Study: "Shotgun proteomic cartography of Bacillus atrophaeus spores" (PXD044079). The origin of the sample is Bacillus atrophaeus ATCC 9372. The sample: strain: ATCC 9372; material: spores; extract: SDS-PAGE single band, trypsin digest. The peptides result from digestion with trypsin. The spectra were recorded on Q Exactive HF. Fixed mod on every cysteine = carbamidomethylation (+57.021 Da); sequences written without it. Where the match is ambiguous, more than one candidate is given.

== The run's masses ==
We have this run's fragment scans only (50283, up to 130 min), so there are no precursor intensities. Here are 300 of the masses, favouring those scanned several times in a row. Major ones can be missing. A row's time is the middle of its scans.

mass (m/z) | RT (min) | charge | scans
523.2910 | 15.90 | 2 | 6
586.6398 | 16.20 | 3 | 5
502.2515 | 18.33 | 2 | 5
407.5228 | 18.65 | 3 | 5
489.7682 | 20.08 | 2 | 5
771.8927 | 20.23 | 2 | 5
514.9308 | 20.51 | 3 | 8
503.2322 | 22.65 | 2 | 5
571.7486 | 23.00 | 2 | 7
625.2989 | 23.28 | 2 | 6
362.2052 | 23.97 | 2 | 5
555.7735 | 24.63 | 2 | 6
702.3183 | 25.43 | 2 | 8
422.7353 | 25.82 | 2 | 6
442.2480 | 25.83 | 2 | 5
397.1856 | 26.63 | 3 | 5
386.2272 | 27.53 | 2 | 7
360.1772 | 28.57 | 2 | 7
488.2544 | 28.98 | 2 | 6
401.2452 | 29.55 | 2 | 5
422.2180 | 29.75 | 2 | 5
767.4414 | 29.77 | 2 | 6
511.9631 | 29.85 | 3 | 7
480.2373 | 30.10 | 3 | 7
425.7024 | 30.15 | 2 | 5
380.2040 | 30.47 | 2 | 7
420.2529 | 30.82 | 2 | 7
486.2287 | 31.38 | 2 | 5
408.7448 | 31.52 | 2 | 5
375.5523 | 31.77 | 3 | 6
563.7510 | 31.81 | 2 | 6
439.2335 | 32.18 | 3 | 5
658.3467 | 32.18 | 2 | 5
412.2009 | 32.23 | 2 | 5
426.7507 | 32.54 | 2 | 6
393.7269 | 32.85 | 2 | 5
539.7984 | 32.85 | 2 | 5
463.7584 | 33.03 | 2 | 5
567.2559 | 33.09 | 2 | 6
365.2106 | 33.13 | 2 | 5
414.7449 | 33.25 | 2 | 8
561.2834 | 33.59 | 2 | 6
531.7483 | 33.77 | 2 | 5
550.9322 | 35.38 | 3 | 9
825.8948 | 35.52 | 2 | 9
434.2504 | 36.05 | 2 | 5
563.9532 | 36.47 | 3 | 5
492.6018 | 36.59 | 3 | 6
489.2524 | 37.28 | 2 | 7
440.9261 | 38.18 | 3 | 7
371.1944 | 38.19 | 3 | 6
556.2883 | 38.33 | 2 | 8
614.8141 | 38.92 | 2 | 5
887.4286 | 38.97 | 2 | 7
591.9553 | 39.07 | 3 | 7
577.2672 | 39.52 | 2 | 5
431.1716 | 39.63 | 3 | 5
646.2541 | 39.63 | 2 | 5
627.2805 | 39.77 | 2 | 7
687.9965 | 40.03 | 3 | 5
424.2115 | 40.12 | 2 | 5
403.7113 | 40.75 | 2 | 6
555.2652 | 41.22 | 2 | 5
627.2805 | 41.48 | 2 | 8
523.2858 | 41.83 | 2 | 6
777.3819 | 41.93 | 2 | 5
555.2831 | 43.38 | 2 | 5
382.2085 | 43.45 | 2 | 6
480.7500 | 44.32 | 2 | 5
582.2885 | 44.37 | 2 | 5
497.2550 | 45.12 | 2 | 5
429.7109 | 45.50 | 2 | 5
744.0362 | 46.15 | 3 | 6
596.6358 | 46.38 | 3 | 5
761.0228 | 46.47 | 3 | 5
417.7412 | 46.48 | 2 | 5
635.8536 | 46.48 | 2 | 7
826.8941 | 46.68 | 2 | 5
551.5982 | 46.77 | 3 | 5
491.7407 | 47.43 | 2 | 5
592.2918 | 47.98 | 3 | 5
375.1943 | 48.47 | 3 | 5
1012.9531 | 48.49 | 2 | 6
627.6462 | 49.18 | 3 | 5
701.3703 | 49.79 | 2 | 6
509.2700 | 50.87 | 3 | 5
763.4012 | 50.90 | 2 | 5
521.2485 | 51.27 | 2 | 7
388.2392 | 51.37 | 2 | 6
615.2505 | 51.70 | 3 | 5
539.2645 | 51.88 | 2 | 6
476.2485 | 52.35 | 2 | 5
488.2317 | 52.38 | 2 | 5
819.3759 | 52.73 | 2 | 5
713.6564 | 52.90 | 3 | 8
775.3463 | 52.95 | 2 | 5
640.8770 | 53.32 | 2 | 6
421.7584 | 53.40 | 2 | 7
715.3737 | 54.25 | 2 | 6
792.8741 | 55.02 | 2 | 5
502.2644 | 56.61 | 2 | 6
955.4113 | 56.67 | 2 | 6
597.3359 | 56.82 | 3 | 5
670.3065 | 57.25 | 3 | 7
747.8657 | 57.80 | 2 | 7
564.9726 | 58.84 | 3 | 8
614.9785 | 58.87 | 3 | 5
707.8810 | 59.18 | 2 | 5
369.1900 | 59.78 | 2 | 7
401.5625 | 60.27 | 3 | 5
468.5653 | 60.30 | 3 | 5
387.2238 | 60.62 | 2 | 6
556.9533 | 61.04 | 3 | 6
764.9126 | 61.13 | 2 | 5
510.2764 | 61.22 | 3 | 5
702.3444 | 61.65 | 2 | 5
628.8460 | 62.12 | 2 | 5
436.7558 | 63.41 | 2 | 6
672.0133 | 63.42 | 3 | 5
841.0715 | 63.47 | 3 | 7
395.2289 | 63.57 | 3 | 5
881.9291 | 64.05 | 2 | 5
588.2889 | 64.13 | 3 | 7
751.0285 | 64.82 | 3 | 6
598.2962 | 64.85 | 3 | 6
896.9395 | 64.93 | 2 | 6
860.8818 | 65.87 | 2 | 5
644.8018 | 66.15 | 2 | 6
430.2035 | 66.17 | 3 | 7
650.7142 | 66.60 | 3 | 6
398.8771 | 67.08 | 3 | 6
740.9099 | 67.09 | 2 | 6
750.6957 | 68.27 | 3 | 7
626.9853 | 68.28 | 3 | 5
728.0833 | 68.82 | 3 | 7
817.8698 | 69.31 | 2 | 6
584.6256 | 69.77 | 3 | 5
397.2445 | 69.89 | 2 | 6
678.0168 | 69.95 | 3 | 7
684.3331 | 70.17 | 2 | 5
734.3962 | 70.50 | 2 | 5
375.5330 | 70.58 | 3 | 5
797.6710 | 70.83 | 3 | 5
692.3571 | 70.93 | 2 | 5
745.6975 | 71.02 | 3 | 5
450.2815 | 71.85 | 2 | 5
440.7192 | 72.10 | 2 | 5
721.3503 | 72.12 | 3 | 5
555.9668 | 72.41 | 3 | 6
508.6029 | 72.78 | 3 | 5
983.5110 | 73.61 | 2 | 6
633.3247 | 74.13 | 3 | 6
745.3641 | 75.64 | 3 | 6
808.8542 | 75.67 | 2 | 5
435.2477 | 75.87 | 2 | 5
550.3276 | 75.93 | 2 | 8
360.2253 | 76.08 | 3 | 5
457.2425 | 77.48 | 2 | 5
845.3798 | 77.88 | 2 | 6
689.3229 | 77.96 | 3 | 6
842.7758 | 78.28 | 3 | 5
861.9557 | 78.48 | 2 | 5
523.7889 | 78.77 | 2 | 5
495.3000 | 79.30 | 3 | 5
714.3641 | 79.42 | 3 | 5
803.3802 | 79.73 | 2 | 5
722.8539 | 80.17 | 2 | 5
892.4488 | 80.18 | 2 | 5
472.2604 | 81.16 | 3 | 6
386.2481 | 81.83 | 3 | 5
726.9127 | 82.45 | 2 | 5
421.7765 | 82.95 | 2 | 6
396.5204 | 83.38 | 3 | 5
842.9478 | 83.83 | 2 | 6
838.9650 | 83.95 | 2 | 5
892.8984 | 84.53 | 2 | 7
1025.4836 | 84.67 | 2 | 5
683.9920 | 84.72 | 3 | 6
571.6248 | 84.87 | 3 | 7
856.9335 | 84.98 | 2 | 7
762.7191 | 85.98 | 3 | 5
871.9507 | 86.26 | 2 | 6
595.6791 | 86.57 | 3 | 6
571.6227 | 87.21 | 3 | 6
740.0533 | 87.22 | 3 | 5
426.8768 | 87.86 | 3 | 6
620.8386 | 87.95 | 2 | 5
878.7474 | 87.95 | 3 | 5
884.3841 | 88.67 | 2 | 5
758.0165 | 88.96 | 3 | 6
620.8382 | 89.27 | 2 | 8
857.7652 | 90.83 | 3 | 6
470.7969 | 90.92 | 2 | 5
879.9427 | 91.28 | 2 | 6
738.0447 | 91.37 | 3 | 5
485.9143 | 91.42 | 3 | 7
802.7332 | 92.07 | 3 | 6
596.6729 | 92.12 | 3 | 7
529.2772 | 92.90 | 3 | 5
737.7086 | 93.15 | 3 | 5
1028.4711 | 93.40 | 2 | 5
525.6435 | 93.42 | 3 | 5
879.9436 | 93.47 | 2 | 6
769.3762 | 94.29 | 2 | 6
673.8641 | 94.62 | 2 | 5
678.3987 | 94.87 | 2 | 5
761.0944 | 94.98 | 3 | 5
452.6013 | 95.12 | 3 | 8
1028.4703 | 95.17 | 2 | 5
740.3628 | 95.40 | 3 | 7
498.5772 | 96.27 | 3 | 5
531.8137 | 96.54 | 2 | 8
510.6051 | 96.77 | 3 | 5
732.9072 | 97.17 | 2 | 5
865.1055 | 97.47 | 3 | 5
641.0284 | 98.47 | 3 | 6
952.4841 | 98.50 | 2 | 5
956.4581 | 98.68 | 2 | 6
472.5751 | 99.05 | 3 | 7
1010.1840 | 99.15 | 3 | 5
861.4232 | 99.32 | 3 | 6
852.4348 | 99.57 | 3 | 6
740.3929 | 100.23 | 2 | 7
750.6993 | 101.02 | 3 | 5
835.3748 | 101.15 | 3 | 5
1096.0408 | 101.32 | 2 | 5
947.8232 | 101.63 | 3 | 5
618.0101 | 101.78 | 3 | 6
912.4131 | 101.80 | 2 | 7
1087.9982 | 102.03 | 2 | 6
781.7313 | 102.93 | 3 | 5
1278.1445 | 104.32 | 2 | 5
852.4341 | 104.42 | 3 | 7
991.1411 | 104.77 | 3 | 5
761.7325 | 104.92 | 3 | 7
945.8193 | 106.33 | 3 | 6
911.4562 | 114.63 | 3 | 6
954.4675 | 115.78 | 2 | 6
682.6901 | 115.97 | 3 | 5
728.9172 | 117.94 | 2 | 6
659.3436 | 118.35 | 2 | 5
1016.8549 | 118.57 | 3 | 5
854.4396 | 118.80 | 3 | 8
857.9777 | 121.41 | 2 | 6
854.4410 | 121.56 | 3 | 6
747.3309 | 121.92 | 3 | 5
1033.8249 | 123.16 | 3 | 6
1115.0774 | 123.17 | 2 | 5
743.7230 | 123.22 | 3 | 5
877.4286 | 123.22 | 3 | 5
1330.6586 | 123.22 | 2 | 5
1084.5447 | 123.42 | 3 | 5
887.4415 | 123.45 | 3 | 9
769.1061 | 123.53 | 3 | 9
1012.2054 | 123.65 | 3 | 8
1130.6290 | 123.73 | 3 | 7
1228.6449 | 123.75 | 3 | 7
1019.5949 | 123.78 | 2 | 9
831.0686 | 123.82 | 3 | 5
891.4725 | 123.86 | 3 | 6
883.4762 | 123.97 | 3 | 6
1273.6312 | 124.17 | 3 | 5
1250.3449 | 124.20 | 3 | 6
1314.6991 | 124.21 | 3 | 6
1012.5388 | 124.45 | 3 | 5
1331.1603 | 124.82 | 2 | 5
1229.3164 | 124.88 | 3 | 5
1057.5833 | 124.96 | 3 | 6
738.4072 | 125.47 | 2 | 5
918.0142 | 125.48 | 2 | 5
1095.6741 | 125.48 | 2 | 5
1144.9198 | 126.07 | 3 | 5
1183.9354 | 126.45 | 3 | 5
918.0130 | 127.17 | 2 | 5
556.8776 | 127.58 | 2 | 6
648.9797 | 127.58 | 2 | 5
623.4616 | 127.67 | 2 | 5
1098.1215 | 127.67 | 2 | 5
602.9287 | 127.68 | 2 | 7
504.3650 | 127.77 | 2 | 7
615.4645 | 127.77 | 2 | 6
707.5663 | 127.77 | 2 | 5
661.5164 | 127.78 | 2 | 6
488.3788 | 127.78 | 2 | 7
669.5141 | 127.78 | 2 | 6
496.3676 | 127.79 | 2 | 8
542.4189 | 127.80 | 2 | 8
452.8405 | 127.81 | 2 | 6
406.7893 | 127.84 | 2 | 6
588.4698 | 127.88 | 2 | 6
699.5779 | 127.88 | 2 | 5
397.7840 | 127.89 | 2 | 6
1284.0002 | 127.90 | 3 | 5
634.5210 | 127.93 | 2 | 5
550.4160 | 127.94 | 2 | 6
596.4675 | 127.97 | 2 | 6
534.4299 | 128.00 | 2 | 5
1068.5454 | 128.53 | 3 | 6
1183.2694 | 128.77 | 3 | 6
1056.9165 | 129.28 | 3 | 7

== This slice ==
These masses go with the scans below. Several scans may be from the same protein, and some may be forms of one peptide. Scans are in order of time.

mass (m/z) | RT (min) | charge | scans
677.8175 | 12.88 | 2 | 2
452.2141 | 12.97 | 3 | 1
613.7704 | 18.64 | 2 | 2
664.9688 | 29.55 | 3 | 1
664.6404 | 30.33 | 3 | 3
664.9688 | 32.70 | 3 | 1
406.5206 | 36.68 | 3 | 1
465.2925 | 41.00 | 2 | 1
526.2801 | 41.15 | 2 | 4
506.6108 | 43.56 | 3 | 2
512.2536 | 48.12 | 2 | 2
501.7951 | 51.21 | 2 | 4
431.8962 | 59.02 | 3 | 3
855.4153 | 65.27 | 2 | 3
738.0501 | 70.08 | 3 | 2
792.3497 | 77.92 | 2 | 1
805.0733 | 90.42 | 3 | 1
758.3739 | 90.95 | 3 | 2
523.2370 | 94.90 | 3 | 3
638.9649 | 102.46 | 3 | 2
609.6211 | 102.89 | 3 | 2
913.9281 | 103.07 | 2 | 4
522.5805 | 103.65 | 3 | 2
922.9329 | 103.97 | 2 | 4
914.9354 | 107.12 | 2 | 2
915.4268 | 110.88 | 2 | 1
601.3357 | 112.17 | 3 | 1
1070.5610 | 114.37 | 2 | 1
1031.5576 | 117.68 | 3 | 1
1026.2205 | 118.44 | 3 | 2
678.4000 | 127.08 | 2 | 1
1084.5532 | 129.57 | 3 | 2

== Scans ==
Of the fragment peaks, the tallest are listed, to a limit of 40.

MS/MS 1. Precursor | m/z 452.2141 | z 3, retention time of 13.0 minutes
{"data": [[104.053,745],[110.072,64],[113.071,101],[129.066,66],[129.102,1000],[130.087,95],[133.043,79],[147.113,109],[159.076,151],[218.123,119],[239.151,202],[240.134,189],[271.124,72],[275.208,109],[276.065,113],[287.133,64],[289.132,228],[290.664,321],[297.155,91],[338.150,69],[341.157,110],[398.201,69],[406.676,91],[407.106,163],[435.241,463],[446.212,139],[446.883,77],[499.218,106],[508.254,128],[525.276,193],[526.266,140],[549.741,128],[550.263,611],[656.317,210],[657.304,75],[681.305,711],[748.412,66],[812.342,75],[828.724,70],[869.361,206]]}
Likeliest peptide: QKTGAGMMDCKK
Match confidence: 99%
Explained peaks: 147.113 [y1], 275.208 [y2], 435.241 [y3], 218.123 [y3++], 550.263 [y4], 681.305 [y5], 341.157 [y5++], 812.342 [y6], 406.676 [y6++], 869.361 [y7], 499.218 [y9++], 549.741 [y10++], 129.102 [y1-H2O], 130.087 [y1-NH3], 239.151 [b2-H2O], 240.134 [b2-NH3], 398.201 [b4-NH3], 525.276 [b6-H2O], 526.266 [b6-NH3], 656.317 [b7-H2O], 657.304 [b7-NH3], 446.212 [precursor-H2O+++], 129.066 [internal-GA], 159.076 [internal-TG], 276.065 [internal-DC], 287.133 [internal-TGAG], 289.132 [internal-CK], 407.106 [internal-MDC], 104.053 [imm M], 133.043 [imm C(cam)]

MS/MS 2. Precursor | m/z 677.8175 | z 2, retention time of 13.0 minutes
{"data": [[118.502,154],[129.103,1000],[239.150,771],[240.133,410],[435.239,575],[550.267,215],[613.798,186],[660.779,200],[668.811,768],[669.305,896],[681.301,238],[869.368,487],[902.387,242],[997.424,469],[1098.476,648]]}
Same neutral mass as scan 1, at another charge and at about the same time. The peaks in common include scan 1's y3, y4, y5 and y7.
Likeliest peptide: QKTGAGMMDCKK
Match confidence: 99%
Explained peaks: 435.239 [y3], 550.267 [y4], 681.301 [y5], 869.368 [y7], 997.424 [y9], 1098.476 [y10], 613.798 [y11++], 129.103 [y1-H2O], 239.150 [b2-H2O], 240.133 [b2-NH3], 902.387 [b9-H2O], 668.811 [precursor-H2O++], 669.305 [precursor-NH3++]

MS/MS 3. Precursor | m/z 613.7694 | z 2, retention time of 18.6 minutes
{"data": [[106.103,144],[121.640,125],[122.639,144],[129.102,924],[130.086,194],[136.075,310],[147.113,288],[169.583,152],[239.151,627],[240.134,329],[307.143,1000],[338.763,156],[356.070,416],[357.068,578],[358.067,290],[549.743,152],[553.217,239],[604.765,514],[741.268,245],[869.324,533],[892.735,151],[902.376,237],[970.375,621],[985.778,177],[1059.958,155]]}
Relative to scan 2, this peptide measures about 128.10 Da lighter. Moved by the same mass: that scan's y3 to 307.143 (y2 here), y5 to 553.217 (y4 here), y7 to 741.268 (y6 here), y9 to 869.324 (y8 here), y10 to 970.375 (y9 here).
Likeliest peptide: QKTGAGMMDCK
Match confidence: 99%
Explained peaks: 147.113 [y1], 307.143 [y2], 553.217 [y4], 741.268 [y6], 869.324 [y8], 970.375 [y9], 549.743 [y10++], 129.102 [y1-H2O], 130.086 [y1-NH3], 239.151 [b2-H2O], 240.134 [b2-NH3], 902.376 [b9-H2O], 604.765 [precursor-H2O++]

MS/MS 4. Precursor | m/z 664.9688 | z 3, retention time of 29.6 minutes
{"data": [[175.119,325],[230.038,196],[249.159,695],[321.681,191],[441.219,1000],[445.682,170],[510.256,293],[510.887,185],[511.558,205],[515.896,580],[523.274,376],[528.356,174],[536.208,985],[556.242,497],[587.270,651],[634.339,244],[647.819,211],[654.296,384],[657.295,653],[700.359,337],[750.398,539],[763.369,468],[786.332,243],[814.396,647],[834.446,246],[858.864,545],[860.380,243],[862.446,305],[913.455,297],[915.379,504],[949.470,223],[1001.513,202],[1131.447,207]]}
Likeliest peptide: YISRDQVSEEETN[+0.9840]HER
Match confidence: 99%
Explained peaks: 175.119 [y1], 441.219 [y3], 556.242 [y4], 657.295 [y5], 786.332 [y6], 915.379 [y7], 1131.447 [y9], 858.864 [y14++], 763.369 [b6], 862.446 [b7], 949.470 [b8], 249.159 [a2], 834.446 [a7]

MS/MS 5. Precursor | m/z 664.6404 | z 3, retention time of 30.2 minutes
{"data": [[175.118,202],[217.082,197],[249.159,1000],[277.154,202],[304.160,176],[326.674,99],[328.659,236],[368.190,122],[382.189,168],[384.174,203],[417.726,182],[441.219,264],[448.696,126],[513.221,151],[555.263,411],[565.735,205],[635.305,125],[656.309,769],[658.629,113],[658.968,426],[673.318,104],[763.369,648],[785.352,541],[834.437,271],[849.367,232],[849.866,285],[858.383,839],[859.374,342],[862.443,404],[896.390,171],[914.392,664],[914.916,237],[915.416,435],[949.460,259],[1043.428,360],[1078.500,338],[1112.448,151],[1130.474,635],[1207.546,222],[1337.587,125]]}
Compared with scan 4, this peptide measures about 0.99 Da lighter. Recurring here: that scan's b6, b7, b8, y1 and y3. Shifted by that mass: that scan's y4 to 555.263, y5 to 656.309, y6 to 785.352, y7 to 914.392, y9 to 1130.474.
Likeliest peptide: YISRDQVSEEETNHER
Match confidence: 99%
Explained peaks: 175.118 [y1], 304.160 [y2], 441.219 [y3], 555.263 [y4], 656.309 [y5], 328.659 [y5++], 785.352 [y6], 914.392 [y7], 1043.428 [y8], 1130.474 [y9], 565.735 [y9++], 858.383 [y14++], 914.916 [y15++], 277.154 [b2], 635.305 [b5], 763.369 [b6], 382.189 [b6++], 862.443 [b7], 949.460 [b8], 1078.500 [b9], 1207.546 [b10], 384.174 [y6-H2O++], 896.390 [y7-H2O], 448.696 [y7-H2O++], 513.221 [y8-H2O++], 1112.448 [y9-H2O], 849.367 [y14-H2O++], 849.866 [y14-NH3++], 249.159 [a2], 834.437 [a7], 658.629 [precursor-H2O+++], 658.968 [precursor-NH3+++], 217.082 [internal-SE], 915.416 [y15++ iso1]

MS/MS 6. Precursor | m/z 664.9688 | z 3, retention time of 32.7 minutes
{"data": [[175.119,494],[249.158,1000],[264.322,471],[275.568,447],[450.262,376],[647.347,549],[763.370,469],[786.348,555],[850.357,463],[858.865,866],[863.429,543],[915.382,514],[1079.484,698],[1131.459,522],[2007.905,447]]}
The same precursor as scan 4, but 3 min later. The peaks in common include scan 4's b6, y1, y6, y7, y9 and y14++.
Likeliest peptide: YISRDQVSEEETN[+0.9840]HER
Match confidence: 80%
Explained peaks: 175.119 [y1], 786.348 [y6], 915.382 [y7], 1131.459 [y9], 858.865 [y14++], 763.370 [b6], 850.357 [y14-NH3++], 249.158 [a2]

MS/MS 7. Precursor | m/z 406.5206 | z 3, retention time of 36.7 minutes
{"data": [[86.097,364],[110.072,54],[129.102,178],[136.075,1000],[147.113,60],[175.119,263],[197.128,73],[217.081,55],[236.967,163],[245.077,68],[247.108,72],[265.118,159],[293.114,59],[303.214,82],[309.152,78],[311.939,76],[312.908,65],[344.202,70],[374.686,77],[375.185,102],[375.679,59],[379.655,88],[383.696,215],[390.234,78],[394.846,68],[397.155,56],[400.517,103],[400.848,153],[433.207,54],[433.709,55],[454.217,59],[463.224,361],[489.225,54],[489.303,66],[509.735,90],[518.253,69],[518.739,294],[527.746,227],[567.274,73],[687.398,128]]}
Likeliest peptide: YEVGEGIEKR with a calcium ion in place of two protons (+37.947 Da); the site is not settled
Match confidence: 40%
Explained peaks: 175.119 [y1], 303.214 [y2], 463.224 [y8++], 309.152 [y8+++], 527.746 [y9++], 293.114 [b2], 454.217 [y8-H2O++], 518.739 [y9-H2O++], 265.118 [a2], 400.517 [precursor-H2O+++], 400.848 [precursor-NH3+++], 86.097 [imm L/I], 136.075 [imm Y]

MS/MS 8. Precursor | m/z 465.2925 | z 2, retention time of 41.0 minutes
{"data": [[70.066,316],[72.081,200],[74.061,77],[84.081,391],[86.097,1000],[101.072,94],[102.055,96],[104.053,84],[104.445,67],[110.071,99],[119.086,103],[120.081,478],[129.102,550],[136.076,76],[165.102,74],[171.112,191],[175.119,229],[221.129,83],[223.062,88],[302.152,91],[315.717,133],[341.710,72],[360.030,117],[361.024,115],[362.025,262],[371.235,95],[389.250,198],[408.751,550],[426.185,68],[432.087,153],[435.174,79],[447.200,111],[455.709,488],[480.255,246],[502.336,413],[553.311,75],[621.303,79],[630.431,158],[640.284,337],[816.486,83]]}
Likeliest peptide: IGEKITLR
Match confidence: 99%
Explained peaks: 175.119 [y1], 389.250 [y3], 502.336 [y4], 630.431 [y5], 315.717 [y5++], 816.486 [y7], 408.751 [y7++], 171.112 [b2], 371.235 [y3-H2O], 74.061 [imm T], 84.081 [imm K-NH3], 86.097 [imm L/I], 102.055 [imm E]

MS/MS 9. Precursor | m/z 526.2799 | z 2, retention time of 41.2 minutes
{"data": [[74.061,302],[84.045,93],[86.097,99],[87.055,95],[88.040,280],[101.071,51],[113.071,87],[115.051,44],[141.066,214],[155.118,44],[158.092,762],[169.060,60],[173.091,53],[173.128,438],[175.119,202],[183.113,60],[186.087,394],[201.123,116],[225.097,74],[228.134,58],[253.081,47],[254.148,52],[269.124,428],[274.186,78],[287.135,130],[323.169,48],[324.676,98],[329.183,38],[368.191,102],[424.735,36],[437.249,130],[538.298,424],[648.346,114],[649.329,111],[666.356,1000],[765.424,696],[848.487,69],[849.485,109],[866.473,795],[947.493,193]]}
Likeliest peptide: NATVQTYVR
Match confidence: 99%
Explained peaks: 175.119 [y1], 274.186 [y2], 437.249 [y3], 538.298 [y4], 666.356 [y5], 765.424 [y6], 866.473 [y7], 186.087 [b2], 287.135 [b3], 648.346 [y5-H2O], 649.329 [y5-NH3], 324.676 [y5-H2O++], 424.735 [y7-H2O++], 169.060 [b2-NH3], 269.124 [b3-H2O], 368.191 [b4-H2O], 87.055 [a1], 158.092 [a2], 173.091 [internal-AT], 173.128 [internal-TV-CO], 183.113 [internal-TV-H2O], 201.123 [internal-TV], 228.134 [internal-VQ], 329.183 [internal-TVQ], 74.061 [imm T], 84.045 [imm Q-NH3], 101.071 [imm Q]

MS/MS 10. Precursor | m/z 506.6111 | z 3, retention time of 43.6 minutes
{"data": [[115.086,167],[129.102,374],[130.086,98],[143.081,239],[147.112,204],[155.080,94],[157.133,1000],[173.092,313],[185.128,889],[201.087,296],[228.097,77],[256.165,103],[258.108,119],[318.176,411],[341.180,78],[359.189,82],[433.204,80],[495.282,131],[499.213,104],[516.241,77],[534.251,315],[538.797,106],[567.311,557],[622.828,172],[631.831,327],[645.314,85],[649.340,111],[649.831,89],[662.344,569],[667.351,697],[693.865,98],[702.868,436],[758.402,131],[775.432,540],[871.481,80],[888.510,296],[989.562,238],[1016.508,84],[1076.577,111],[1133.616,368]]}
Likeliest peptide: IAAEGSTLIKTDGNK
Match confidence: 99%
Explained peaks: 147.112 [y1], 318.176 [y3], 433.204 [y4], 534.251 [y5], 662.344 [y6], 775.432 [y7], 888.510 [y8], 989.562 [y9], 495.282 [y9++], 538.797 [y10++], 1133.616 [y11], 567.311 [y11++], 631.831 [y12++], 667.351 [y13++], 702.868 [y14++], 185.128 [b2], 256.165 [b3], 129.102 [y1-H2O], 130.086 [y1-NH3], 516.241 [y5-H2O], 645.314 [y6-NH3], 758.402 [y7-NH3], 871.481 [y8-NH3], 622.828 [y12-H2O++], 693.865 [y14-H2O++], 157.133 [a2], 115.086 [internal-AA-CO], 143.081 [internal-AA], 173.092 [internal-AE-CO], 201.087 [internal-AE], 258.108 [internal-AEG], 359.189 [internal-GSTL]

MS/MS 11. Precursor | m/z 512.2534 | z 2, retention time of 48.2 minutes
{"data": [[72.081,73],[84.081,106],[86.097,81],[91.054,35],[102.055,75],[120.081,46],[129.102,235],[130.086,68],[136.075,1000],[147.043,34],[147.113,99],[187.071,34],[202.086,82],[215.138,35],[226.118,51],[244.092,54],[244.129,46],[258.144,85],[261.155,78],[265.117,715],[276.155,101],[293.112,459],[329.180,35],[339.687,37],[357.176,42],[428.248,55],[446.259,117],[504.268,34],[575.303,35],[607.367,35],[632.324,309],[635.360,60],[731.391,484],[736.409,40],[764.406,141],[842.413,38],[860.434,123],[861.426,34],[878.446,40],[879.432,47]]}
Likeliest peptide: YEVGEGIEK
Match confidence: 99%
Explained peaks: 147.113 [y1], 276.155 [y2], 446.259 [y4], 575.303 [y5], 632.324 [y6], 731.391 [y7], 860.434 [y8], 293.112 [b2], 129.102 [y1-H2O], 130.086 [y1-NH3], 258.144 [y2-H2O], 428.248 [y4-H2O], 265.117 [a2], 187.071 [internal-GE], 244.092 [internal-GEG], 357.176 [internal-GEGI], 72.081 [imm V], 84.081 [imm K-NH3], 86.097 [imm L/I], 102.055 [imm E], 136.075 [imm Y]

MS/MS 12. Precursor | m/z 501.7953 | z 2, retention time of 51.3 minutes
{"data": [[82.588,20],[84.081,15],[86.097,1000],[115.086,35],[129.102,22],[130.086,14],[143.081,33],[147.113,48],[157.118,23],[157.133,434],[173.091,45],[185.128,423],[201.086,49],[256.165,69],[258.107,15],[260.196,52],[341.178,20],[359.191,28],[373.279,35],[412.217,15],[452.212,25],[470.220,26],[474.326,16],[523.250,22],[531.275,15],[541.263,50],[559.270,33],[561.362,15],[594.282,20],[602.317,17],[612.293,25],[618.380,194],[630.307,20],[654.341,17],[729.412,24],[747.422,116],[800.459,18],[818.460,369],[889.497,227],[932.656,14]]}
Compared with scan 10, this peptide measures about 515.24 Da lighter. The peaks in common include scan 10's b2, b3 and y1. Shifted by that mass: that scan's y7 to 260.196 (y2 here), y8 to 373.279 (y3 here), y9 to 474.326 (y4 here), y11 to 618.380 (y6 here).
Likeliest peptide: IAAEGSTLIK
Match confidence: 99%
Explained peaks: 147.113 [y1], 260.196 [y2], 373.279 [y3], 474.326 [y4], 561.362 [y5], 618.380 [y6], 747.422 [y7], 818.460 [y8], 889.497 [y9], 185.128 [b2], 256.165 [b3], 630.307 [b7], 129.102 [y1-H2O], 130.086 [y1-NH3], 729.412 [y7-H2O], 612.293 [b7-H2O], 157.133 [a2], 602.317 [a7], 115.086 [internal-AA-CO], 143.081 [internal-AA], 173.091 [internal-AE-CO], 201.086 [internal-AE], 258.107 [internal-AEG], 359.191 [internal-GSTL], 84.081 [imm K-NH3], 86.097 [imm L/I]

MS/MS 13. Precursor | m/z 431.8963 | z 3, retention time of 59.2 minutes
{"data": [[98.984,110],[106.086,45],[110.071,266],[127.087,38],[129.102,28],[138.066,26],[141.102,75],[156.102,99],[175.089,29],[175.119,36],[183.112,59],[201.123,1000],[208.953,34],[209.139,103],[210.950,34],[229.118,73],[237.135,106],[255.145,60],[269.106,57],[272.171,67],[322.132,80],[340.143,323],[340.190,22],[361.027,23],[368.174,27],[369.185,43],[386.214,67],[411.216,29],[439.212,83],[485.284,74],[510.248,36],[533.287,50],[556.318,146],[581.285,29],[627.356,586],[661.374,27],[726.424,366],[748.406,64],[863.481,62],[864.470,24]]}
Likeliest peptide: DIAMHVAAVNPR
Match confidence: 99%
Explained peaks: 175.119 [y1], 272.171 [y2], 386.214 [y3], 485.284 [y4], 556.318 [y5], 627.356 [y6], 726.424 [y7], 863.481 [y8], 533.287 [y10++], 229.118 [b2], 255.145 [y2-NH3], 369.185 [y3-NH3], 201.123 [a2], 209.139 [internal-HV-CO], 237.135 [internal-HV], 269.106 [internal-MH], 340.143 [internal-AMH], 368.174 [internal-MHV], 439.212 [internal-AMHV], 110.071 [imm H]

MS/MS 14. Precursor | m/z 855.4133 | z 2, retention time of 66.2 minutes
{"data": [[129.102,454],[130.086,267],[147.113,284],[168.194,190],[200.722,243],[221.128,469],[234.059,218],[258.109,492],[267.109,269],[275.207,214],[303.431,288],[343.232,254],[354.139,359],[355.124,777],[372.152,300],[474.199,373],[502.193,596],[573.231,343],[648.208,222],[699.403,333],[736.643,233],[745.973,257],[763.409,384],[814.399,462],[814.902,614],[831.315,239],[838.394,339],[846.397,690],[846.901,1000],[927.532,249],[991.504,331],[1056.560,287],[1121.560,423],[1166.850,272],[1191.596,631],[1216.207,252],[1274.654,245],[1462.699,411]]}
Likeliest peptide: QENFAEEVM[+15.9949]NQVKK
Match confidence: 99%
Explained peaks: 147.113 [y1], 275.207 [y2], 763.409 [y6], 991.504 [y8], 1191.596 [y10], 258.109 [b2], 372.152 [b3], 129.102 [y1-H2O], 130.086 [y1-NH3], 1056.560 [y9-CH4SO], 354.139 [b3-H2O], 355.124 [b3-NH3], 502.193 [b4-NH3], 573.231 [b5-NH3], 831.315 [b7-NH3], 846.397 [precursor-H2O++], 846.901 [precursor-NH3++]

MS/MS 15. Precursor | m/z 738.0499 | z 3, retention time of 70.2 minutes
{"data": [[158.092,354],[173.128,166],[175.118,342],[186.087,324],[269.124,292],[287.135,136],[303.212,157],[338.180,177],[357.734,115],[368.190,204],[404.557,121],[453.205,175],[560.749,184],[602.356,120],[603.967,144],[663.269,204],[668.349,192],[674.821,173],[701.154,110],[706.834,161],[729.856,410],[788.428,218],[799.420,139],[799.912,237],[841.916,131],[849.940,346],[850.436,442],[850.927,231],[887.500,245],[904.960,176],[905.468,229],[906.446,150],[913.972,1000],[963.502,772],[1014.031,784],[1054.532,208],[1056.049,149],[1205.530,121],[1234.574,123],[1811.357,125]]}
Compared with scan 9, the neutral mass is about 1160.58 Da heavier. Shared peaks include scan 9's b2, b3 and y1.
Likeliest peptide: NATVQTYVRYEVGEGIEKR
Match confidence: 99%
Explained peaks: 175.118 [y1], 303.212 [y2], 602.356 [y5], 788.428 [y7], 887.500 [y8], 668.349 [y11++], 799.420 [y13++], 849.940 [y14++], 913.972 [y15++], 963.502 [y16++], 1014.031 [y17++], 186.087 [b2], 287.135 [b3], 904.960 [y15-H2O++], 905.468 [y15-NH3++], 269.124 [b3-H2O], 368.190 [b4-H2O], 158.092 [a2], 850.436 [y14++ iso1]

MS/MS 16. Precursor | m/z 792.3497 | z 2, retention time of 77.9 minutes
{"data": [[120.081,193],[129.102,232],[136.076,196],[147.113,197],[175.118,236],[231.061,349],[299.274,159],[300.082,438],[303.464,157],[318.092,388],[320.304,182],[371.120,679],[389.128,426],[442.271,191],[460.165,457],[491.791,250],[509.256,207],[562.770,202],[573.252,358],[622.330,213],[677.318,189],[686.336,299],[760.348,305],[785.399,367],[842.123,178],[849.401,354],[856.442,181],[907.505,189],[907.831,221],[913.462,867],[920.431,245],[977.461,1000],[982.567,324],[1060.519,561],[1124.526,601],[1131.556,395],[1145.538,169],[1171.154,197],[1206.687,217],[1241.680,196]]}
Likeliest peptide: DDSAAFGAYLHM[+15.9949]GGR
Match confidence: 99%
Explained peaks: 175.118 [y1], 573.252 [y5], 686.336 [y6], 849.401 [y7], 920.431 [y8], 977.461 [y9], 1124.526 [y10], 562.770 [y10++], 677.318 [y13++], 231.061 [b2], 318.092 [b3], 389.128 [b4], 460.165 [b5], 509.256 [y5-CH4SO], 785.399 [y7-CH4SO], 856.442 [y8-CH4SO], 913.462 [y9-CH4SO], 300.082 [b3-H2O], 371.120 [b4-H2O], 760.348 [precursor-CH4SO++], 120.081 [imm F], 136.076 [imm Y]

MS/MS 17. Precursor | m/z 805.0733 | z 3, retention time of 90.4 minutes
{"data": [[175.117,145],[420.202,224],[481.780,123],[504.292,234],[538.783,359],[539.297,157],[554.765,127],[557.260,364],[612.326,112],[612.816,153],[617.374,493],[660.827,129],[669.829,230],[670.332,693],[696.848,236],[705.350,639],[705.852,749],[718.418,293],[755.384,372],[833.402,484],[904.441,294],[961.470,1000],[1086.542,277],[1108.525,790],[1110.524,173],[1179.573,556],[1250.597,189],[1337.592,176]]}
Likeliest peptide: RFTVLTKDDSAAFGAYLHMGGR
Match confidence: 99%
Explained peaks: 175.117 [y1], 420.202 [y4], 557.260 [y5], 670.332 [y6], 833.402 [y7], 904.441 [y8], 961.470 [y9], 1108.525 [y10], 554.765 [y10++], 1179.573 [y11], 1250.597 [y12], 504.292 [b4], 617.374 [b5], 718.418 [b6], 538.783 [b9++], 755.384 [b14++]

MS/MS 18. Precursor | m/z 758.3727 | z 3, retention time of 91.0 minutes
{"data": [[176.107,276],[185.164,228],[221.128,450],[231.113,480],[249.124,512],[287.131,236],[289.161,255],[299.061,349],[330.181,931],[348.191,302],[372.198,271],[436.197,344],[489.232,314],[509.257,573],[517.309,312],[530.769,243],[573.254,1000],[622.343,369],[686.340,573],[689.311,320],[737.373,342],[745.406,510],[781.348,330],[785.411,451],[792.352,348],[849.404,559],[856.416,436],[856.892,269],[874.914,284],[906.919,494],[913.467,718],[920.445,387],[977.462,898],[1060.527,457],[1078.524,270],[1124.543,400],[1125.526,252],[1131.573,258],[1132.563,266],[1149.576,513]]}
Against scan 16, the neutral mass is about 689.41 Da heavier. The peaks in common include scan 16's y5, y6, y7, y8, y9 and y10. Shifted by that mass: that scan's b5 to 1149.576 (b11 here).
Likeliest peptide: FTVLTKDDSAAFGAYLHM[+15.9949]GGR
Match confidence: 99%
Explained peaks: 289.161 [y3], 436.197 [y4], 573.254 [y5], 287.131 [y5++], 686.340 [y6], 849.404 [y7], 920.445 [y8], 977.462 [y9], 489.232 [y9++], 1124.543 [y10], 792.352 [y15++], 906.919 [y17++], 249.124 [b2], 348.191 [b3], 1149.576 [b11], 372.198 [y4-CH4SO], 509.257 [y5-CH4SO], 622.343 [y6-CH4SO], 913.467 [y9-CH4SO], 874.914 [y17-CH4SO++], 231.113 [b2-H2O], 330.181 [b3-H2O], 1060.527 [b10-H2O], 530.769 [b10-H2O++], 1131.573 [b11-H2O], 1132.563 [b11-NH3], 221.128 [a2]

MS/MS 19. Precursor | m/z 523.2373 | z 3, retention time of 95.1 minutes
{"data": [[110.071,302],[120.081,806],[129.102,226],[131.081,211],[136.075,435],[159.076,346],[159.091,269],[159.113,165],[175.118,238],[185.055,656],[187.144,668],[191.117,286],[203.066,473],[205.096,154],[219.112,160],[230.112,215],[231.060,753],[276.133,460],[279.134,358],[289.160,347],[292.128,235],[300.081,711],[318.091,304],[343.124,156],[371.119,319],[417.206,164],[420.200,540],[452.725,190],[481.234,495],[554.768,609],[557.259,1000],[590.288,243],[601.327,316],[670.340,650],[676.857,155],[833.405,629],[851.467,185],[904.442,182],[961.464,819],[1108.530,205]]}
Compared with scan 16, this peptide measures about 15.99 Da lighter. Shared peaks include that scan's b2, b3 and y1. Moved by the same mass: that scan's y5 to 557.259, y6 to 670.340, y7 to 833.405, y8 to 904.442, y9 to 961.464.
Likeliest peptide: DDSAAFGAYLHMGGR
Match confidence: 99%
Explained peaks: 175.118 [y1], 289.160 [y3], 420.200 [y4], 557.259 [y5], 279.134 [y5++], 670.340 [y6], 833.405 [y7], 417.206 [y7++], 904.442 [y8], 452.725 [y8++], 961.464 [y9], 481.234 [y9++], 1108.530 [y10], 554.768 [y10++], 590.288 [y11++], 231.060 [b2], 318.091 [b3], 300.081 [b3-H2O], 371.119 [b4-H2O], 203.066 [a2], 131.081 [internal-SA-CO], 159.076 [internal-SA], 191.117 [internal-AF-CO], 205.096 [internal-FG], 219.112 [internal-AF], 230.112 [internal-SAA], 276.133 [internal-AFG], 292.128 [internal-GAY], 110.071 [imm H], 120.081 [imm F], 136.075 [imm Y]

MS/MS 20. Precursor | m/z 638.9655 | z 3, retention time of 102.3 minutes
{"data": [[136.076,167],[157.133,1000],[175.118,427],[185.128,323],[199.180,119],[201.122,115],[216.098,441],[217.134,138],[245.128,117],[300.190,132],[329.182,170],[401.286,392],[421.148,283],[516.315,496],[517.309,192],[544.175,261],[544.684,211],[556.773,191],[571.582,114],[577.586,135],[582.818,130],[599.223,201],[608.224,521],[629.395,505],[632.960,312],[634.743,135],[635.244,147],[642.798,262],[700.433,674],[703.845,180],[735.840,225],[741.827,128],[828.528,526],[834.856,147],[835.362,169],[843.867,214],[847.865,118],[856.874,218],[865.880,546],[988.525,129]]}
Likeliest peptide: ALTETDGDMDKAIDLLR with a calcium ion in place of two protons (+37.947 Da) (unlocalised)
Match confidence: 90%
Explained peaks: 175.118 [y1], 401.286 [y3], 516.315 [y4], 629.395 [y5], 700.433 [y6], 828.528 [y7], 642.798 [y11++], 865.880 [y15++], 577.586 [y15+++], 185.128 [b2], 608.224 [b11++], 741.827 [y13-H2O++], 856.874 [y15-H2O++], 599.223 [b11-H2O++], 634.743 [b12-H2O++], 157.133 [a2], 632.960 [precursor-H2O+++], 635.244 [b12-H2O++ iso1]

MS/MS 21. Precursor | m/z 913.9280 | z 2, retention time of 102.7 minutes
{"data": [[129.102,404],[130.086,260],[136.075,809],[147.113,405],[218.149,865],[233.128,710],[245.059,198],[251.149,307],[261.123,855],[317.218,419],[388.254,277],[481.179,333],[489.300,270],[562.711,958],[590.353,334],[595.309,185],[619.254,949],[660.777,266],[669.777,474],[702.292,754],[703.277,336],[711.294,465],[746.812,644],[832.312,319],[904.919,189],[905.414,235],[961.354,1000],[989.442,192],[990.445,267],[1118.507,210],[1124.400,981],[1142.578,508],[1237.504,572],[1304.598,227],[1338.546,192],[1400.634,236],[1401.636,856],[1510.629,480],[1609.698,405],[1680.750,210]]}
Likeliest peptide: M[+15.9949]D[-18.0106]NGSTVEEYITTAVAK
Match confidence: 60%
Also possible: M[+15.9949]DNGSTVE[-18.0106]EYITTAVAK (prob. 10%); M[+15.9949]DNGS[-18.0106]TVEEYITTAVAK (prob. 5%); M[+15.9949]DNGST[-18.0106]VEEYITTAVAK (prob. 5%)
The fragments leave the site open.
Explained peaks, taking the likeliest candidate: 147.113 [y1], 218.149 [y2], 317.218 [y3], 388.254 [y4], 489.300 [y5], 590.353 [y6], 245.059 [b2], 703.277 [b7], 832.312 [b8], 961.354 [b9], 1237.504 [b11], 1338.546 [b12], 1510.629 [b14], 1609.698 [b15], 1680.750 [b16], 129.102 [y1-H2O], 130.086 [y1-NH3], 904.919 [precursor-H2O++], 905.414 [precursor-NH3++], 136.075 [imm Y]

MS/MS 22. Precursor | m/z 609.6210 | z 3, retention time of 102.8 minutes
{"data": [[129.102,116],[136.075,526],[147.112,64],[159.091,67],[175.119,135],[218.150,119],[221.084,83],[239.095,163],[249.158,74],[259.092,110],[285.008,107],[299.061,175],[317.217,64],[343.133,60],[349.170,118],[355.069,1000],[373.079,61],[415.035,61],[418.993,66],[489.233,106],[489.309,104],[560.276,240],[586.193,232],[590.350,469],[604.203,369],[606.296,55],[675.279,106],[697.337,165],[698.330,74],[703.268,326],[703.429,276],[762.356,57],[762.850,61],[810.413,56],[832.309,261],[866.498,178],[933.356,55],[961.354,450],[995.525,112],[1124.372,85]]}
Likeliest peptide: M[+15.9949]D[-18.0106]NGSTVEEYITTAVAK
Match confidence: 35%
Also possible: M[+15.9949]DNGS[-18.0106]TVEEYITTAVAK (prob. 25%); M[+15.9949]DNGST[-18.0106]VEEYITTAVAK (prob. 20%)
The fragments leave the site open.
Explained peaks, taking the likeliest candidate: 147.112 [y1], 218.150 [y2], 317.217 [y3], 489.309 [y5], 590.350 [y6], 703.429 [y7], 866.498 [y8], 995.525 [y9], 604.203 [b6], 703.268 [b7], 832.309 [b8], 961.354 [b9], 129.102 [y1-H2O], 586.193 [b6-H2O], 675.279 [a7], 933.356 [a9], 259.092 [internal-EE], 136.075 [imm Y]

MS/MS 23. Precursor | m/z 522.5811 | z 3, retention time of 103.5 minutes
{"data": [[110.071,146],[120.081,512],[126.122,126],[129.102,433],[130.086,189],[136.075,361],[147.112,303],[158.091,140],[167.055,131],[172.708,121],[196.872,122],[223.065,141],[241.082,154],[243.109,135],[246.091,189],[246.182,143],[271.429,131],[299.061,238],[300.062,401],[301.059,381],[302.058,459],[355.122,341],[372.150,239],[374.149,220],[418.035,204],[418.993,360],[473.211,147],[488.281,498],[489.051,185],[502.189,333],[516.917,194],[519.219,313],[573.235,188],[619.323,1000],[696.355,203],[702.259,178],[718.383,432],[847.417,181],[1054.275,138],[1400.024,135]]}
Relative to scan 14, the neutral mass is about 144.09 Da lighter. Shared peaks include that scan's b3 and y1. Shifted by that mass: that scan's y6 to 619.323 (y5 here).
Likeliest peptide: QENFAEEVMNQVK
Match confidence: 99%
Explained peaks: 147.112 [y1], 246.182 [y2], 488.281 [y4], 619.323 [y5], 718.383 [y6], 372.150 [b3], 519.219 [b4], 129.102 [y1-H2O], 130.086 [y1-NH3], 241.082 [b2-NH3], 355.122 [b3-NH3], 502.189 [b4-NH3], 573.235 [b5-NH3], 243.109 [internal-NQ], 246.091 [internal-MN], 374.149 [internal-MNQ], 120.081 [imm F]

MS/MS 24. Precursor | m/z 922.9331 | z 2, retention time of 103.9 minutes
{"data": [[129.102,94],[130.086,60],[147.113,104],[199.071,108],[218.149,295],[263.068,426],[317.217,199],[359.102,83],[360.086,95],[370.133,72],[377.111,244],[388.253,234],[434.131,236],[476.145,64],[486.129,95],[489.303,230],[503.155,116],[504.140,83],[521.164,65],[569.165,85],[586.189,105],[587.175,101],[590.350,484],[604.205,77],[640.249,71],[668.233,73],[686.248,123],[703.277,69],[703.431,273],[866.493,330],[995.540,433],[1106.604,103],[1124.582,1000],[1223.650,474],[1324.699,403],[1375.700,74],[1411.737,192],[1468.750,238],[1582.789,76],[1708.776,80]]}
Likeliest peptide: M[+15.9949]DNGSTVEEYITTAVAK
Match confidence: 99%
Explained peaks: 147.113 [y1], 218.149 [y2], 317.217 [y3], 388.253 [y4], 489.303 [y5], 590.350 [y6], 703.431 [y7], 866.493 [y8], 995.540 [y9], 1124.582 [y10], 1223.650 [y11], 1324.699 [y12], 1411.737 [y13], 1468.750 [y14], 1582.789 [y15], 263.068 [b2], 377.111 [b3], 434.131 [b4], 521.164 [b5], 129.102 [y1-H2O], 130.086 [y1-NH3], 199.071 [b2-CH4SO], 359.102 [b3-H2O], 360.086 [b3-NH3], 370.133 [b4-CH4SO], 503.155 [b5-H2O], 504.140 [b5-NH3], 604.205 [b6-H2O], 703.277 [b7-H2O]

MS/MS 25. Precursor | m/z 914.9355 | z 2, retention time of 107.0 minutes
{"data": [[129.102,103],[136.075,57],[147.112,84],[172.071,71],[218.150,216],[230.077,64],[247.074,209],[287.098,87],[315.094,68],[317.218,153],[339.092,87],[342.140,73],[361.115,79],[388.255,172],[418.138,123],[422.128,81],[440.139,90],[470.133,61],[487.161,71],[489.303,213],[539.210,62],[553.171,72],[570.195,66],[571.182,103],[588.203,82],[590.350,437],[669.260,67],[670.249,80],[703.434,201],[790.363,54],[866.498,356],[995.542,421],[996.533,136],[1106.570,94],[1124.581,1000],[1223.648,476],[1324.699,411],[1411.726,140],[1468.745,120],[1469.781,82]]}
Relative to scan 24, this peptide measures about 16.00 Da lighter. Shared peaks include scan 24's y7, y8, y9, y10, y11, y12, y13 and y14. Shifted by that mass: that scan's b2 to 247.074, b3 to 361.115, b4 to 418.138.
Likeliest peptide: MDNGSTVEEYITTAVAK
Match confidence: 99%
Explained peaks: 147.112 [y1], 218.150 [y2], 317.218 [y3], 388.255 [y4], 489.303 [y5], 590.350 [y6], 703.434 [y7], 866.498 [y8], 995.542 [y9], 1124.581 [y10], 1223.648 [y11], 1324.699 [y12], 1411.726 [y13], 1468.745 [y14], 247.074 [b2], 361.115 [b3], 418.138 [b4], 129.102 [y1-H2O], 1106.570 [y10-H2O], 487.161 [b5-H2O], 588.203 [b6-H2O], 172.071 [internal-NG], 230.077 [internal-DN], 287.098 [internal-DNG], 136.075 [imm Y]

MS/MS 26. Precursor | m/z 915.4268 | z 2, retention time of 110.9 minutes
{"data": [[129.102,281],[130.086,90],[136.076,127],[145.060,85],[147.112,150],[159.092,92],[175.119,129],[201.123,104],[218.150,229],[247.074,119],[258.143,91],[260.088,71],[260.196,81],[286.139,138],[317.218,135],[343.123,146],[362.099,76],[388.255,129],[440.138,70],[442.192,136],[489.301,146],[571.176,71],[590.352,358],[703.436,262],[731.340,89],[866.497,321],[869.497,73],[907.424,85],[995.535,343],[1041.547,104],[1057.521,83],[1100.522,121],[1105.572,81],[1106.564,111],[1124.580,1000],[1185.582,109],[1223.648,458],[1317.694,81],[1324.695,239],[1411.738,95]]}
Against scan 25, this peptide measures about 0.98 Da heavier. The peaks in common include scan 25's y6, y7, y8, y9, y10, y11, y12 and y13. Shifted by that mass: that scan's b3 to 362.099.
Likeliest peptide: MDN[+0.9840]GSTVEEYITTAVAK
Match confidence: 99%
Explained peaks: 147.112 [y1], 218.150 [y2], 317.218 [y3], 388.255 [y4], 489.301 [y5], 590.352 [y6], 703.436 [y7], 866.497 [y8], 995.535 [y9], 1124.580 [y10], 1223.648 [y11], 1324.695 [y12], 1411.738 [y13], 247.074 [b2], 362.099 [b3], 129.102 [y1-H2O], 130.086 [y1-NH3], 201.123 [y2-NH3], 1106.564 [y10-H2O], 145.060 [internal-GS], 260.088 [internal-N[+0.9840]GS], 136.076 [imm Y]

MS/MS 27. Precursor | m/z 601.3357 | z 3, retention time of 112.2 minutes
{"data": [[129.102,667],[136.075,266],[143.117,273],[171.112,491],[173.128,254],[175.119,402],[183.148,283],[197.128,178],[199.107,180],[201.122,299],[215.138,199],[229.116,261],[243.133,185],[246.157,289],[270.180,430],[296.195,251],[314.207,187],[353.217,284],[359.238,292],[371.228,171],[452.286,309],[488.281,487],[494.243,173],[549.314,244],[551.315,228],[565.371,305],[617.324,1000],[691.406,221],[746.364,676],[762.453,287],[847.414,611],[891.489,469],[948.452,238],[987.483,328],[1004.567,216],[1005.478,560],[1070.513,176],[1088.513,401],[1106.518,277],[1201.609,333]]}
Likeliest peptide: IGVLTVLTGTTEEEIAR
Match confidence: 99%
Explained peaks: 175.119 [y1], 246.157 [y2], 359.238 [y3], 488.281 [y4], 617.324 [y5], 746.364 [y6], 847.414 [y7], 948.452 [y8], 1005.478 [y9], 1106.518 [y10], 171.112 [b2], 270.180 [b3], 987.483 [y9-H2O], 494.243 [y9-H2O++], 1088.513 [y10-H2O], 1201.609 [y11-H2O], 565.371 [b6-H2O], 143.117 [a2], 173.128 [internal-TV-CO], 197.128 [internal-LT-H2O], 201.122 [internal-TV], 215.138 [internal-LT], 243.133 [internal-EI], 296.195 [internal-VLT-H2O], 314.207 [internal-VLT], 371.228 [internal-GVLT]

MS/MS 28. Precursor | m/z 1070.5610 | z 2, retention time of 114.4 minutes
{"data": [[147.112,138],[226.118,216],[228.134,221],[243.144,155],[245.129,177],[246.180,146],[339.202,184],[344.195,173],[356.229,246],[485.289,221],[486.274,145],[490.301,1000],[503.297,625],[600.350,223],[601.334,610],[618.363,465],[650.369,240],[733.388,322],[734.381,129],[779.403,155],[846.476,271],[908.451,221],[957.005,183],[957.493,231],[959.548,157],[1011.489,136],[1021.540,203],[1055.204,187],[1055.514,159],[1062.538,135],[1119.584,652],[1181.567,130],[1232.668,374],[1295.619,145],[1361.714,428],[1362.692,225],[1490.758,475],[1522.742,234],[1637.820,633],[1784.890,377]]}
Likeliest peptide: LNKFFEEICLLDQPFVK
Match confidence: 99%
Explained peaks: 147.112 [y1], 246.180 [y2], 490.301 [y4], 618.363 [y5], 733.388 [y6], 846.476 [y7], 959.548 [y8], 1119.584 [y9], 1232.668 [y10], 1361.714 [y11], 1490.758 [y12], 1637.820 [y13], 1784.890 [y14], 957.005 [y15++], 228.134 [b2], 356.229 [b3], 503.297 [b4], 650.369 [b5], 779.403 [b6], 908.451 [b7], 1021.540 [b8], 1181.567 [b9], 1522.742 [b12], 601.334 [y5-NH3], 339.202 [b3-NH3], 485.289 [b4-H2O], 486.274 [b4-NH3], 226.118 [internal-QP], 243.144 [internal-NK], 245.129 [internal-PF], 344.195 [internal-PFV]

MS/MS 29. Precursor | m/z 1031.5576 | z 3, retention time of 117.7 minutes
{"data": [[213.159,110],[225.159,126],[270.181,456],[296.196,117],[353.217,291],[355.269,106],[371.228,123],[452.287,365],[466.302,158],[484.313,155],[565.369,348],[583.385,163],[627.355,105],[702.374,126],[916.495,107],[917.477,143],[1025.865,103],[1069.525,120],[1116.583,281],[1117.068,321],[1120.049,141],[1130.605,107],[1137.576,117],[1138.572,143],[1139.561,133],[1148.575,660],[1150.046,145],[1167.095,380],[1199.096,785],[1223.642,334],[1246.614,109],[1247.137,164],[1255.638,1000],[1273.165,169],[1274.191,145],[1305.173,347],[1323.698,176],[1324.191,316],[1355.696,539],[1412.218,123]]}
Likeliest peptide: IGVLTVLTGTTEEEIARDIAM[+15.9949]HVAAVNPR
Match confidence: 90%
Explained peaks: 627.355 [y6], 1069.525 [y19++], 1120.049 [y20++], 1148.575 [y21++], 1199.096 [y22++], 1255.638 [y23++], 1305.173 [y24++], 1355.696 [y25++], 1412.218 [y26++], 270.181 [b3], 484.313 [b5], 583.385 [b6], 1139.561 [y21-H2O++], 1167.095 [y22-CH4SO++], 1223.642 [y23-CH4SO++], 1246.614 [y23-H2O++], 1247.137 [y23-NH3++], 1273.165 [y24-CH4SO++], 1323.698 [y25-CH4SO++], 466.302 [b5-H2O], 565.369 [b6-H2O], 1025.865 [precursor-NH3+++], 213.159 [internal-VL], 371.228 [internal-GVLT], 1324.191 [y25-CH4SO++ iso1]

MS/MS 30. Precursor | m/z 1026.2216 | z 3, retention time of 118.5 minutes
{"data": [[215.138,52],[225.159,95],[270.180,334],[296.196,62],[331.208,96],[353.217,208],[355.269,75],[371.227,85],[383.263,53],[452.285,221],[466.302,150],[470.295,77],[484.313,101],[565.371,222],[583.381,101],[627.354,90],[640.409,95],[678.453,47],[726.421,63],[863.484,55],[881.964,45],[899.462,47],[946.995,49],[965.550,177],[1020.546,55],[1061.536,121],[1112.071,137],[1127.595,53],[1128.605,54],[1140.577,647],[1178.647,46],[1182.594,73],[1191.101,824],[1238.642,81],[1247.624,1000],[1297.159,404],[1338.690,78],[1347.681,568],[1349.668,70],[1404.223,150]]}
Relative to scan 29, this peptide measures about 16.01 Da lighter. Recurring here: scan 29's b3, b5, b6 and y6. Shifted by that mass, divided by the ion's charge: that scan's y19++ to 1061.536, y21++ to 1140.577, y22++ to 1191.101, y23++ to 1247.624, y24++ to 1297.159.
Likeliest peptide: IGVLTVLTGTTEEEIARDIAMHVAAVNPR
Match confidence: 90%
Explained peaks: 627.354 [y6], 726.421 [y7], 863.484 [y8], 1178.647 [y11], 881.964 [y16++], 1061.536 [y19++], 1112.071 [y20++], 1140.577 [y21++], 1191.101 [y22++], 1247.624 [y23++], 1297.159 [y24++], 1347.681 [y25++], 1404.223 [y26++], 270.180 [b3], 383.263 [b4], 484.313 [b5], 583.381 [b6], 1182.594 [y22-NH3++], 1238.642 [y23-H2O++], 1338.690 [y25-H2O++], 466.302 [b5-H2O], 565.371 [b6-H2O], 678.453 [b7-H2O], 355.269 [a4], 1020.546 [precursor-NH3+++], 215.138 [internal-LT], 371.227 [internal-GVLT]

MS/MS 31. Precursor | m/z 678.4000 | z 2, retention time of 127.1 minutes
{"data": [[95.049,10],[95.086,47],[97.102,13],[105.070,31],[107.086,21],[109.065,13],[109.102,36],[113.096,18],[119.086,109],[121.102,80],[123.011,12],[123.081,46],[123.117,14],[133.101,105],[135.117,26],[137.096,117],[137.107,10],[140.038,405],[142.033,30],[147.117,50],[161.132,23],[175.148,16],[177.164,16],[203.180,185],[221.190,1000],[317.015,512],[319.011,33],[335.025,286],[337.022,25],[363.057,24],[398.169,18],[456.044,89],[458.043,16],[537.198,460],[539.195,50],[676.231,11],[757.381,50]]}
Likeliest peptide: no peptide assigned

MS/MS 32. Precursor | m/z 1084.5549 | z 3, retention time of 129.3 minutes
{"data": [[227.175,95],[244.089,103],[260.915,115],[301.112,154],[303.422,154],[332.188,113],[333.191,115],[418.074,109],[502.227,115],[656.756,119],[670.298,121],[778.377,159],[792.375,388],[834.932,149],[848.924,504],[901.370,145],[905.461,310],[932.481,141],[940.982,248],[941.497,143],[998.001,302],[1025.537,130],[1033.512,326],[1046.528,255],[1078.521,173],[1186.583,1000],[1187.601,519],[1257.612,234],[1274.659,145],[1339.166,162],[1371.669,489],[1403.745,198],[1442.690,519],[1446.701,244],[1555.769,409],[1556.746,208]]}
Likeliest peptide: NEGFKELLDTLADHLLANAPESVEEALGQK
Match confidence: 90%
Explained peaks: 332.188 [y3], 1186.583 [y11], 1257.612 [y12], 1371.669 [y13], 1442.690 [y14], 1555.769 [y15], 778.377 [y15++], 834.932 [y16++], 1046.528 [y29+++], 244.089 [b2], 301.112 [b3], 1446.701 [b13], 792.375 [b14++], 848.924 [b15++], 905.461 [b16++], 940.982 [b17++], 998.001 [b18++], 1033.512 [b19++], 932.481 [b17-NH3++], 1078.521 [precursor-H2O+++], 333.191 [internal-GFK]

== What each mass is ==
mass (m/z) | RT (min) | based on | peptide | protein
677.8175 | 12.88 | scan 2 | QKTGAGMMDCKK | tsf
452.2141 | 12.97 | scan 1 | QKTGAGMMDCKK | tsf
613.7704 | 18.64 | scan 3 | QKTGAGMMDCK | tsf
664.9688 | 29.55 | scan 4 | YISRDQVSEEETN[+0.9840]HER | tsf
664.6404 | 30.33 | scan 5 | YISRDQVSEEETNHER | tsf
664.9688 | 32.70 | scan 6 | YISRDQVSEEETN[+0.9840]HER (uncertain) | tsf, if the peptide is right
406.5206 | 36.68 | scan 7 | YEVGEGIEKR plus a calcium ion in place of two protons (+37.947 Da), site not determined (only a guess) | tsf, if the peptide is right
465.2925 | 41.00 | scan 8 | IGEKITLR | tsf
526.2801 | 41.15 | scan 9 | NATVQTYVR | tsf
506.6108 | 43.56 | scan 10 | IAAEGSTLIKTDGNK | tsf
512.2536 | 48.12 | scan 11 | YEVGEGIEK | tsf
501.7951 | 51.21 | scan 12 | IAAEGSTLIK | tsf
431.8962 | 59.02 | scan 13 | DIAMHVAAVNPR | tsf
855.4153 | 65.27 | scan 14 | QENFAEEVM[+15.9949]NQVKK | tsf
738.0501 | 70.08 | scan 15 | NATVQTYVRYEVGEGIEKR | tsf
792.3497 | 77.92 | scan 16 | DDSAAFGAYLHM[+15.9949]GGR | tsf
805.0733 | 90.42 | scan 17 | RFTVLTKDDSAAFGAYLHMGGR | tsf
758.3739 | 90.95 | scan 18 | FTVLTKDDSAAFGAYLHM[+15.9949]GGR | tsf
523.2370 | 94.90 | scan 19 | DDSAAFGAYLHMGGR | tsf
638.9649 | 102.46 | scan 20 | ALTETDGDMDKAIDLLR and a calcium ion in place of two protons (+37.947 Da), position not fixed by the fragments | tsf
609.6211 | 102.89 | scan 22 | M[+15.9949]D[-18.0106]NGSTVEEYITTAVAK (site uncertain) | tsf
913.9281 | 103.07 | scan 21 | M[+15.9949]D[-18.0106]NGSTVEEYITTAVAK (site uncertain) | tsf
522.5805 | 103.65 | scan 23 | QENFAEEVMNQVK | tsf
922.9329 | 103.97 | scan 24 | M[+15.9949]DNGSTVEEYITTAVAK | tsf
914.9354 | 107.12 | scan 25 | MDNGSTVEEYITTAVAK | tsf
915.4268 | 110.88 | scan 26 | MDN[+0.9840]GSTVEEYITTAVAK | tsf
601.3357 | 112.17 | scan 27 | IGVLTVLTGTTEEEIAR | tsf
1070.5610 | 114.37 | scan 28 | LNKFFEEICLLDQPFVK | tsf
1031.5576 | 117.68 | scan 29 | IGVLTVLTGTTEEEIARDIAM[+15.9949]HVAAVNPR | tsf
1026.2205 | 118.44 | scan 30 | IGVLTVLTGTTEEEIARDIAMHVAAVNPR | tsf
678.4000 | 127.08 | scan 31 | not assigned | -
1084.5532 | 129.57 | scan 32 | NEGFKELLDTLADHLLANAPESVEEALGQK | tsf

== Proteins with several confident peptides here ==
- Scans 1, 2, 3, 4, 5, 8, 9, 10, 11, 12, 13, 14, 15, 16, 17, 18, 19, 20, 21, 22, 23, 24, 25, 26, 27, 28, 29, 30 and 32: 21 peptides of Elongation factor Ts (tsf, A0ABM5LWE4). These scans cover residues 13-41, 55-69, 85-206, 231-247 and 261-293 of its 293 residues. Scans 6 and 7 may belong here too.